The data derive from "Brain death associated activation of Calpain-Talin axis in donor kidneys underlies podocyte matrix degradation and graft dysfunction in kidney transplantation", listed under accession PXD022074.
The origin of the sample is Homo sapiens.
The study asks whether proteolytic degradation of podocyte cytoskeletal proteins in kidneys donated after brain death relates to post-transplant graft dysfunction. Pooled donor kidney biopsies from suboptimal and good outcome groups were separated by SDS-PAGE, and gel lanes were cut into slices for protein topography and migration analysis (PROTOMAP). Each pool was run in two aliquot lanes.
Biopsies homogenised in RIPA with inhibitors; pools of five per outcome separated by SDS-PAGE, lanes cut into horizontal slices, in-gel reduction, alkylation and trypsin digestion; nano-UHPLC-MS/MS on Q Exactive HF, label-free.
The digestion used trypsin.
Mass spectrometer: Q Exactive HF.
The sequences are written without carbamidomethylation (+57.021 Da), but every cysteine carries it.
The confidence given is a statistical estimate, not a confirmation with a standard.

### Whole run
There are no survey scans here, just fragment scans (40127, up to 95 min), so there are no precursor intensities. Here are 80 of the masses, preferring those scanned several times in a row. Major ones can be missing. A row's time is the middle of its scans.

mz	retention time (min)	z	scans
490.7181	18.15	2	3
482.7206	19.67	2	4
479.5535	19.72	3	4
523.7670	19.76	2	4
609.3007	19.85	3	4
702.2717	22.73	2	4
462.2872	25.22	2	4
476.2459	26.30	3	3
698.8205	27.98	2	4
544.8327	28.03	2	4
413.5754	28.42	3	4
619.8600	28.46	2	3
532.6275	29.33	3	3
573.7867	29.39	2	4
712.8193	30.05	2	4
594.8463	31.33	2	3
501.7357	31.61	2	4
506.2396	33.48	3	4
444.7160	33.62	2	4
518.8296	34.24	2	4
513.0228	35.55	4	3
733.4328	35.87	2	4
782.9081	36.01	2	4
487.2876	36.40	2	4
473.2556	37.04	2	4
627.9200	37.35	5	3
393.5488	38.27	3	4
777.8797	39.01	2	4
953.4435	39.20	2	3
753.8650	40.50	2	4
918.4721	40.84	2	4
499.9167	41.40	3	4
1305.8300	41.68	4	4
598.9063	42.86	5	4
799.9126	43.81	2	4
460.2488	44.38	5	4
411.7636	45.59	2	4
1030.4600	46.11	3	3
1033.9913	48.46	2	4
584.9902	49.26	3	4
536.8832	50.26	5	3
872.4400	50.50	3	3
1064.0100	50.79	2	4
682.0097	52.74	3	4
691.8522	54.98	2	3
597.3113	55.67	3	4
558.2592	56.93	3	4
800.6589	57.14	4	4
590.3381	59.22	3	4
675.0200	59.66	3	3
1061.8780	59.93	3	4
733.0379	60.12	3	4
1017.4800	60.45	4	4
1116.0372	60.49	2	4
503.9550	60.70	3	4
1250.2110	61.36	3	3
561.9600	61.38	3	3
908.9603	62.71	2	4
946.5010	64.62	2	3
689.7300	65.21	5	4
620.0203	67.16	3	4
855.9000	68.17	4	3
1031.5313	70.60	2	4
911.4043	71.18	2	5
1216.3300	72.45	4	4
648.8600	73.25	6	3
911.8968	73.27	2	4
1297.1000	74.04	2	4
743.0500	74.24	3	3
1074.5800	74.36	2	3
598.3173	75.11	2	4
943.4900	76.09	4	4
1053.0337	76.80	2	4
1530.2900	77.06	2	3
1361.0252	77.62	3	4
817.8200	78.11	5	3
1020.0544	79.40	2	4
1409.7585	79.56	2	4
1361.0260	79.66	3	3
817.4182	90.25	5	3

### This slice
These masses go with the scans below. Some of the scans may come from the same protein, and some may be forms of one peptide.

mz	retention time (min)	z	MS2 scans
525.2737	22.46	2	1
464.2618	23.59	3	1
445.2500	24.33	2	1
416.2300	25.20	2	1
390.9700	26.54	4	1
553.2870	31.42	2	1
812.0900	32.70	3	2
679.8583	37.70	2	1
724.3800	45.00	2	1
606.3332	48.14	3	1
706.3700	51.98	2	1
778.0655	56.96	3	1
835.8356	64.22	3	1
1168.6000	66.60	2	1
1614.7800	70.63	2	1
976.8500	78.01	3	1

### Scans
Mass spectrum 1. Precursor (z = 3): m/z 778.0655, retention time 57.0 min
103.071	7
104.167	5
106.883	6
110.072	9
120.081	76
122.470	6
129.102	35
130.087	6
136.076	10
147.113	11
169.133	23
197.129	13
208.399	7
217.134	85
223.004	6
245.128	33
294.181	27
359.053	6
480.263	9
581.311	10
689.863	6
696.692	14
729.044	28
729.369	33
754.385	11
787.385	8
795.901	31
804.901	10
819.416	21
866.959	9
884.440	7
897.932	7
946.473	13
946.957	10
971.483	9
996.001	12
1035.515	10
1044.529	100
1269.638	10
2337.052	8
Ion assignments: immonium H (110.072) | immonium F (120.081) | y1-H2O (129.102) | y1-NH3 (130.087) | immonium Y (136.076) | y1 (147.113) | int PV-CO (169.133) | int PV (197.129) | a2 (217.134) | b2 (245.128) | y2 (294.181) | y3 (480.263) | y4 (581.311) | y17^3 (696.692) | y18^3 (729.044) | y6 (819.416) | y15^2 (946.473) | y16^2 (996.001) | y17-H2O^2 (1035.515) | y17^2 (1044.529)
Candidates, best first:
1. FPPVLLRPGEEYDHTTWFK (confidence 0.90)
Protein: Galactose mutarotase (GALM, Q96C23)

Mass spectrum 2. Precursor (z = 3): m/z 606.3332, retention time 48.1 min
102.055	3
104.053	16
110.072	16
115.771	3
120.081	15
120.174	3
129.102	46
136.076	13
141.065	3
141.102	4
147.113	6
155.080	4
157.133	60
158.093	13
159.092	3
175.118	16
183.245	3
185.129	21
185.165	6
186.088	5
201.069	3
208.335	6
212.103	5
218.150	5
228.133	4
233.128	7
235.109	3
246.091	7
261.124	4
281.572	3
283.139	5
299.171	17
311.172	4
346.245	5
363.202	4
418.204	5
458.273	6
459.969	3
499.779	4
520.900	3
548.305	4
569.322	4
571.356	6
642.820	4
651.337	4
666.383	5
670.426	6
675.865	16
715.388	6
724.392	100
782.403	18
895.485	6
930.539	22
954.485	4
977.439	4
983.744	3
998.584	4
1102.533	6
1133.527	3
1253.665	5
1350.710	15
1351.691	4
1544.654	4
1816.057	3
Ion assignments: immonium F (120.081) | y1-H2O (129.102) | y1 (147.113) | int PG (155.080) | a2 (157.133) | int NA-CO (158.093) | b2 (185.129) | int NA (186.088) | y2 (218.150) | int LN (228.133) | int SF (235.109) | int NAP (283.139) | b3 (299.171) | y3 (346.245) | y5 (548.305) | y13^2 (675.865) | y14-H2O^2 (715.388) | y14^2 (724.392) | y7 (782.403) | y8 (895.485) | y12 (1253.665) | y13 (1350.710)
Candidates, best first:
1. ALNAPPGTSLISFSDKAK (confidence 0.99)
Protein: Alanine--glyoxylate aminotransferase (AGXT, P21549)
Another precursor seems to contribute: MNLGVGAYRDDNGKPYVLPSVR (4+, m/z 606.06): y1 (175.118) | b2 (246.091) | y4 (458.273) | y5 (571.356) | y6 (670.426) | y8 (930.539)

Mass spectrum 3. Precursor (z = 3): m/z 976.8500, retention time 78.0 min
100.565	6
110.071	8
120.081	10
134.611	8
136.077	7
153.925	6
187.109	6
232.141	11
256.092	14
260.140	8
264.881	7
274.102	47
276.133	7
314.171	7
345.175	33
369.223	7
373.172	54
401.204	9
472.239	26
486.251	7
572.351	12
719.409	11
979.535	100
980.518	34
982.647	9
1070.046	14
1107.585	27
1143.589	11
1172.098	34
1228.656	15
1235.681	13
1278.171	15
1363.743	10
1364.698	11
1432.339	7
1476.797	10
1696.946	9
Ion assignments: immonium F (120.081) | immonium Y (136.077) | y2 (232.141) | b3-H2O (256.092) | b3 (274.102) | int GFA (276.133) | int DVV (314.171) | a4 (345.175) | b4 (373.172) | int SDVV (401.204) | b5 (472.239) | y6 (572.351) | y7 (719.409) | y9 (979.535) | y19^2 (1070.046) | y10 (1107.585) | y20^2 (1143.589) | y21^2 (1172.098) | y22^2 (1228.656) | y11 (1235.681) | y23^2 (1278.171) | y12 (1363.743) | y15 (1696.946)
Candidates, best first:
1. ASDVVLGFAELEGYLQKQPYFGAVIGR selected as M+1 (confidence 0.99)
Protein: Galactose mutarotase (GALM, Q96C23)

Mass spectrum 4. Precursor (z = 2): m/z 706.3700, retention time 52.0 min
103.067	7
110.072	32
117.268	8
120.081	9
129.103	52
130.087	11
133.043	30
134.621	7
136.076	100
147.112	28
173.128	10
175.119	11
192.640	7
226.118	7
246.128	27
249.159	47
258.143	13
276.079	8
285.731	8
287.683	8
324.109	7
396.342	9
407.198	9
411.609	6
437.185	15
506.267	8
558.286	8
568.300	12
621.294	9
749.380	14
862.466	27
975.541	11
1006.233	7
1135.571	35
Ion assignments: y1-H2O (129.103) | y1-NH3 (130.087) | immonium C(cam) (133.043) | immonium Y (136.076) | y1 (147.112) | a2 (249.159) | y2-H2O (258.143) | y3 (407.198) | b3 (437.185) | y4 (506.267) | y9^2 (568.300) | y5 (621.294) | y6 (749.380) | y7 (862.466) | y8 (975.541) | y9 (1135.571)
Candidates, best first:
1. YLCILKDVMEK (confidence 0.99)
Protein: Quinone oxidoreductase-like protein 1 (CRYZL1, O95825)

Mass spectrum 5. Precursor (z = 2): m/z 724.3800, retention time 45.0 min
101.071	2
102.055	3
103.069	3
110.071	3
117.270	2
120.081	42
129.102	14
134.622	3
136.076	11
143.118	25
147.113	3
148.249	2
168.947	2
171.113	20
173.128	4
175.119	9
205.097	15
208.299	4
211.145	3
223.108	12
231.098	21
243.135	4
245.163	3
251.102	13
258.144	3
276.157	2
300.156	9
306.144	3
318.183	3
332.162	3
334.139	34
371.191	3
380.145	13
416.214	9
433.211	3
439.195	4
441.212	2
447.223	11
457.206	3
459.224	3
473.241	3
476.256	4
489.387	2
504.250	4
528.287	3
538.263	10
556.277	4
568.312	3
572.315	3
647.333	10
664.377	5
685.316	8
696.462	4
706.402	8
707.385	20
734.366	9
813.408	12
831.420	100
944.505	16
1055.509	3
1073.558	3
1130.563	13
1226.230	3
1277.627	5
Ion assignments: immonium E (102.055) | immonium F (120.081) | y1-H2O (129.102) | a2 (143.118) | y1 (147.113) | b2 (171.113) | int FG (205.097) | int LP (211.145) | int EL (243.135) | y2-H2O (258.144) | y2 (276.157) | int GEL (300.156) | b3 (318.183) | int FGE (334.139) | y9^2 (416.214) | int VFGE (433.211) | int FGEL (447.223) | int PSGGGT (457.206) | b5 (504.250) | y6-H2O (572.315) | y7 (647.333) | y8 (734.366) | y9-H2O (813.408) | y9 (831.420) | y10 (944.505) | b12-H2O (1055.509) | y11 (1073.558) | y12 (1130.563) | y13 (1277.627)
Candidates, best first:
1. AVFGELPSGGGTVEK (confidence 0.90)
Protein: Galactose mutarotase (GALM, Q96C23)

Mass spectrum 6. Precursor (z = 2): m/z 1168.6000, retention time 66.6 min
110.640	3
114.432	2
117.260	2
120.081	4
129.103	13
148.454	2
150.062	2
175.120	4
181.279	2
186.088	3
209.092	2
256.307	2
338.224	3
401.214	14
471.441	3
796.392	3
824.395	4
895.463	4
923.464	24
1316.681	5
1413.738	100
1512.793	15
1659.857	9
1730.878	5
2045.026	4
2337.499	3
Ion assignments: immonium F (120.081) | y1 (175.120) | int GQ (186.088) | y3 (401.214) | b7 (824.395) | a8 (895.463) | b8 (923.464) | y11 (1316.681) | y12 (1413.738) | y13 (1512.793) | y14 (1659.857) | y15 (1730.878) | y18 (2045.026)
Candidates, best first:
1. YKGQEAFVPGFNIEELLPER (confidence 0.90)
Protein: Carbonic anhydrase 12 (CA12, O43570)

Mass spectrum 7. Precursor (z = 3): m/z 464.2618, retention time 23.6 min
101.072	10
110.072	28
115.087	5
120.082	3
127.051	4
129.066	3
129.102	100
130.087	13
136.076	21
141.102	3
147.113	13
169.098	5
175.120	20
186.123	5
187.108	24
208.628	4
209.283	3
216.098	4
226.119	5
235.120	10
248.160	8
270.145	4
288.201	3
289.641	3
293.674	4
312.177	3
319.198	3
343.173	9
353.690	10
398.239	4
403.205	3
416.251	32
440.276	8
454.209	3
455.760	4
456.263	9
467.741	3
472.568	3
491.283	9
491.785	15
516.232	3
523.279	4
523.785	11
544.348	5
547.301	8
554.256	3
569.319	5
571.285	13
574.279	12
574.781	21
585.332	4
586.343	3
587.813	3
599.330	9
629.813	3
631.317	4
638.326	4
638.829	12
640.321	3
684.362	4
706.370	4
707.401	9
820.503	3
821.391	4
Ion assignments: y1-H2O (129.102) | y1-NH3 (130.087) | immonium Y (136.076) | y1 (147.113) | y4^2 (208.628) | y2 (248.160) | int PAT (270.145) | y3 (319.198) | y4-H2O (398.239) | y4 (416.251) | b5-H2O (454.209) | y5 (544.348) | b6-NH3 (554.256) | b6 (571.285) | b7 (684.362) | y6 (707.401) | y7 (820.503)
Candidates, best first:
1. GDNKGVIYKPATK (confidence 0.99)
Protein: Carbonic anhydrase 12 (CA12, O43570)

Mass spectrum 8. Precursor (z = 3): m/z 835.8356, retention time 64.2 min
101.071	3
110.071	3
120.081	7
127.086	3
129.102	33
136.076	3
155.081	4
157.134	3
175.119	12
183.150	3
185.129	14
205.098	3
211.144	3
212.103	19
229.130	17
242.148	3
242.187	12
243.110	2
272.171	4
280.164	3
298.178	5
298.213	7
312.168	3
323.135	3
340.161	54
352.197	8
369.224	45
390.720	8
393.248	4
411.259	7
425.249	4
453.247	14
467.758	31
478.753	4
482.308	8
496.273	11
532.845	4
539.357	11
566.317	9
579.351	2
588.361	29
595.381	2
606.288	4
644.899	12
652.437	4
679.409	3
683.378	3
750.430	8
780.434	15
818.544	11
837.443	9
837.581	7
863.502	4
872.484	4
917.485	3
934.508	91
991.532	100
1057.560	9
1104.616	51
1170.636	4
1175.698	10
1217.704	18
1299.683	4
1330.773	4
Ion assignments: immonium Q (101.071) | int GP-CO (127.086) | int GP (155.081) | a2 (157.134) | y1 (175.119) | int PL-CO (183.150) | b2 (185.129) | int PL (211.144) | int PN (212.103) | int QL (242.148) | int LK (242.187) | int NQ (243.110) | y2 (272.171) | int PLS-H2O (280.164) | int PLS (298.178) | b3 (298.213) | int PNQ (340.161) | y3-NH3 (352.197) | y3 (369.224) | y7^2 (390.720) | int PLSI (411.259) | int IPNQ (453.247) | y9^2 (467.758) | y4 (482.308) | y10^2 (496.273) | b11-H2O^2 (579.351) | b11^2 (588.361) | b12^2 (644.899) | int PNQLLL (679.409) | y6 (683.378) | y7 (780.434) | b8-H2O (818.544) | y9-NH3 (917.485) | y9 (934.508) | y10 (991.532) | y11 (1104.616) | b11 (1175.698) | y12 (1217.704) | y13 (1330.773)
Candidates, best first:
1. ALLKPLSIPNQLLLGPGPSNLPPR (confidence 0.99)
Protein: Alanine--glyoxylate aminotransferase (AGXT, P21549)

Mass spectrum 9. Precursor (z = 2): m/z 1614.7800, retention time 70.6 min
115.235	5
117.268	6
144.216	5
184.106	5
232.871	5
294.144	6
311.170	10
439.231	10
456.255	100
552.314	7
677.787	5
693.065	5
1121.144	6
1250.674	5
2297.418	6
Ion assignments: a2 (184.106) | b3-NH3 (294.144) | b3 (311.170) | b4 (439.231) | y4 (456.255) | b5 (552.314) | b11 (1250.674)
Candidates, best first:
1. NPVQISQEQLLALETALYCTHMDDPSPR selected as M+2 (confidence 0.60)
Protein: Carbonic anhydrase 12 (CA12, O43570), if the peptide is right

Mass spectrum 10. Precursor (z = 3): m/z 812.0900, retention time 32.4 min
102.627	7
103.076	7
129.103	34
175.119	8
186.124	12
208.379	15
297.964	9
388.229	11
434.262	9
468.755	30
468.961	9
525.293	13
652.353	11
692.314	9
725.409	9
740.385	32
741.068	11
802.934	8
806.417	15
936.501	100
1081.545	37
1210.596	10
Ion assignments: y1 (175.119) | int GK (186.124) | y4 (388.229) | y9^2 (468.755) | y5 (525.293) | b6 (692.314) | y7 (725.409) | b13-H2O^2 (740.385) | y15^2 (802.934) | y9 (936.501)
Candidates, best first:
1. VDGKEYHLAINKEPNSLHGGVR selected as M+1 (confidence 0.65)
2. VDGKEYHLAIN(+0.98)KEPNSLHGGVR (confidence 0.25)
Protein: Galactose mutarotase (GALM, Q96C23)

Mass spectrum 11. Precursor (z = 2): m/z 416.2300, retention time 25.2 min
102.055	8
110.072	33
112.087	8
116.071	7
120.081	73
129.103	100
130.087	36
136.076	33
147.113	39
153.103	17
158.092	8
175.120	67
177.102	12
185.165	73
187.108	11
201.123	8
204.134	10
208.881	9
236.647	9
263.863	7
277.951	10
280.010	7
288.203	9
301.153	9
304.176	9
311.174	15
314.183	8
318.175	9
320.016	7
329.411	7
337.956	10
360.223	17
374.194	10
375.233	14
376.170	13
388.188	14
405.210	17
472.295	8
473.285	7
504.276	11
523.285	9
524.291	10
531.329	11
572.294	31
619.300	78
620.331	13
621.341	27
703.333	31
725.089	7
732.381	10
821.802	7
Ion assignments: y1-H2O (129.103) | y1-NH3 (130.087) | y1 (147.113) | a2 (185.165) | y2-NH3 (187.108) | y2 (204.134) | y3-NH3 (301.153) | y3 (318.175) | y4-NH3 (388.188) | y4 (405.210) | y5 (504.276) | y6 (619.300) | y7 (732.381)
Candidates, best first:
1. VIDVSNGK (confidence 0.90)
Protein: Quinone oxidoreductase-like protein 1 (CRYZL1, O95825)

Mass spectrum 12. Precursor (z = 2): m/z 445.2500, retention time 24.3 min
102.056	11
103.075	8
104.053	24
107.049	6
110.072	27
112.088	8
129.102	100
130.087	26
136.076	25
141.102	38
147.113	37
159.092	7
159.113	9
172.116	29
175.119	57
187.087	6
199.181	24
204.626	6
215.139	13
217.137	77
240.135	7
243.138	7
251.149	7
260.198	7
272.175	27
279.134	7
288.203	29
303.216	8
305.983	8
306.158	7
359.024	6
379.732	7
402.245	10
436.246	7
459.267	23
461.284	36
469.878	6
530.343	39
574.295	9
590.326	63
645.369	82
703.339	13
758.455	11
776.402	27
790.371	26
Ion assignments: immonium M (104.053) | immonium R-NH3 (112.088) | y1 (175.119) | a2 (217.137) | y2 (288.203) | y6^2 (379.732) | y3 (402.245) | parent-H2O^2 (436.246) | y4 (530.343) | y5 (645.369) | y6 (758.455)
Candidates, best first:
1. MIDKNLR (confidence 0.99)
Protein: Guanine nucleotide-binding protein G(i) subunit alpha-2 (GNAI2, P04899)

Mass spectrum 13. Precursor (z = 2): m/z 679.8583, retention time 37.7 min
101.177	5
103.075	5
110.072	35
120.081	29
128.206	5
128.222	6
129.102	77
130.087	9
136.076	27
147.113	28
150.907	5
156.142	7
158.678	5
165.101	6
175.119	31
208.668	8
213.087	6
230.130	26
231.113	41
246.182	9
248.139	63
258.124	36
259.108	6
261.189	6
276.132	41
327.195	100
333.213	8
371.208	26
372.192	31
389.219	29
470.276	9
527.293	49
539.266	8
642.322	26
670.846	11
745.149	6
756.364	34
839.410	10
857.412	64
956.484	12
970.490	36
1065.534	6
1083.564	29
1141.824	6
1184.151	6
Ion assignments: immonium H (110.072) | immonium F (120.081) | y1-H2O (129.102) | y1-NH3 (130.087) | y1 (147.113) | y2 (246.182) | a2 (248.139) | b2-H2O (258.124) | b2-NH3 (259.108) | b2 (276.132) | y3 (333.213) | b3-H2O (371.208) | b3-NH3 (372.192) | b3 (389.219) | y4 (470.276) | y5 (527.293) | y6 (642.322) | parent-H2O^2 (670.846) | y7 (756.364) | y8 (857.412) | y9 (970.490)
Candidates, best first:
1. QFLLTNN(+0.98)GHSVK (confidence 0.99)
Protein: Carbonic anhydrase 12 (CA12, O43570)

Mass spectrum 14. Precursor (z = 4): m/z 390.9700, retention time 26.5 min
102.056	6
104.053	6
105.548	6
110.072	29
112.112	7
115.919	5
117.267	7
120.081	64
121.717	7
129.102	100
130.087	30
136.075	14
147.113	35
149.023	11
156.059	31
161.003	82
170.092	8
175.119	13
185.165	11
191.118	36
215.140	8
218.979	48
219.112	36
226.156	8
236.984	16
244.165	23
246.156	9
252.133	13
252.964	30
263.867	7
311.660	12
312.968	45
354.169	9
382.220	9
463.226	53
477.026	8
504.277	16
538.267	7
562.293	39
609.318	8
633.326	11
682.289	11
Ion assignments: -
Candidates, best first: no reliable match

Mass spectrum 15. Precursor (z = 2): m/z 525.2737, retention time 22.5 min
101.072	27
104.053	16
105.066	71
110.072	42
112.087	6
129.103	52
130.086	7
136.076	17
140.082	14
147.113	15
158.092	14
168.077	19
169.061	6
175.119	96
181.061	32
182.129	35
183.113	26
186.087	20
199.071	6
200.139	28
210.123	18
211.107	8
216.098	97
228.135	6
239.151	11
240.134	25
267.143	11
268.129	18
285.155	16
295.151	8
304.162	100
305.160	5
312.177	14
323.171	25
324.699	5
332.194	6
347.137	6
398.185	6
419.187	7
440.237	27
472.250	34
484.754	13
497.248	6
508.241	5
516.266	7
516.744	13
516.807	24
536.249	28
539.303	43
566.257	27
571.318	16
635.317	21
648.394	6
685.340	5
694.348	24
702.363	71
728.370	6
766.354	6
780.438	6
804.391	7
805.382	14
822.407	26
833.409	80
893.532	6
Ion assignments: a1 (101.072) | immonium R-NH3 (112.087) | y1-NH3 (158.092) | y1 (175.119) | a2 (200.139) | b2-H2O (210.123) | b2-NH3 (211.107) | b2 (228.135) | y2 (304.162) | y3 (419.187) | parent-H2O^2 (516.266) | y4 (566.257) | y5 (694.348) | b6-H2O (728.370) | y6-H2O (804.391) | y6-NH3 (805.382) | y6 (822.407)
Candidates, best first:
1. QVQKFDER (confidence 0.99)
Protein: Carbonic anhydrase 12 (CA12, O43570)
Another precursor seems to contribute: SQMYVQHR (2+, m/z 524.75): b2 (216.098) | y2 (312.177) | b3 (347.137) | y3 (440.237) | y4 (539.303) | y5 (702.363) | y6 (833.409)

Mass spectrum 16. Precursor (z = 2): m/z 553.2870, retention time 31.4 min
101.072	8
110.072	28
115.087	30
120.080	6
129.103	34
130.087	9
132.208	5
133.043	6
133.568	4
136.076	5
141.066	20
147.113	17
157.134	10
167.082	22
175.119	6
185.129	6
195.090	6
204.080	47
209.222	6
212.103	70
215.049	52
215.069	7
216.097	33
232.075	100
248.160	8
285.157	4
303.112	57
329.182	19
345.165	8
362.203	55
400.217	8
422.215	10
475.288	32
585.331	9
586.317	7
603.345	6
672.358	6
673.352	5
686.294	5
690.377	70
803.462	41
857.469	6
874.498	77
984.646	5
Ion assignments: immonium Q (101.072) | y1-H2O (129.103) | y1-NH3 (130.087) | immonium C(cam) (133.043) | y1 (147.113) | int AL-CO (157.134) | int AL (185.129) | a2 (204.080) | int SQ (216.097) | b2 (232.075) | y2 (248.160) | b3 (303.112) | int LSQ (329.182) | y3 (362.203) | int ALSQ (400.217) | y4 (475.288) | y5-H2O (585.331) | y5-NH3 (586.317) | y5 (603.345) | y6-NH3 (673.352) | y6 (690.377) | y7 (803.462) | y8-NH3 (857.469) | y8 (874.498)
Candidates, best first:
1. ACALSQINTK (confidence 0.99)
Protein: Quinone oxidoreductase-like protein 1 (CRYZL1, O95825)

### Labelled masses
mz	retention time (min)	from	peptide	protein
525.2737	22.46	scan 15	QVQKFDER	CA12
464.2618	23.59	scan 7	GDNKGVIYKPATK	CA12
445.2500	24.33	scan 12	MIDKNLR	GNAI2
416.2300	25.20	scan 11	VIDVSNGK	CRYZL1
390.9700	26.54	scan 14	no label	-
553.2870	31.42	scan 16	ACALSQINTK	CRYZL1
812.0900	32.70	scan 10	VDGKEYHLAINKEPNSLHGGVR selected as M+1 (uncertain)	GALM
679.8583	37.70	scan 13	QFLLTNN(+0.98)GHSVK	CA12
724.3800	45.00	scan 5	AVFGELPSGGGTVEK	GALM
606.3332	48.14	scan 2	ALNAPPGTSLISFSDKAK	AGXT
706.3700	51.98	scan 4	YLCILKDVMEK	CRYZL1
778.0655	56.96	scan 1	FPPVLLRPGEEYDHTTWFK	GALM
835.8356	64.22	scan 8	ALLKPLSIPNQLLLGPGPSNLPPR	AGXT
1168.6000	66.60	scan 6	YKGQEAFVPGFNIEELLPER	CA12
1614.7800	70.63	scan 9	NPVQISQEQLLALETALYCTHMDDPSPR selected as M+2 (uncertain)	CA12, if the peptide is right
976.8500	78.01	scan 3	ASDVVLGFAELEGYLQKQPYFGAVIGR selected as M+1	GALM

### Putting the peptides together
- Scans 1, 3, 5 and 10: 4 peptides of Galactose mutarotase (GALM, Q96C23). These scans cover residues 7-21, 52-78, 90-111 and 320-338 of its 342 residues.
- Scans 2 and 8: 2 peptides of Alanine--glyoxylate aminotransferase (AGXT, P21549). These scans cover residues 13-36 and 210-227 of its 392 residues.
- Scans 4, 11 and 16: 3 peptides of Quinone oxidoreductase-like protein 1 (CRYZL1, O95825). These scans cover residues 39-48, 195-202 and 300-310 of its 349 residues.
- Scans 6, 7, 13 and 15: 4 peptides of Carbonic anhydrase 12 (CA12, O43570). These scans cover residues 86-97, 195-214, 276-283 and 335-347 of its 354 residues. Scan 9 may belong here too.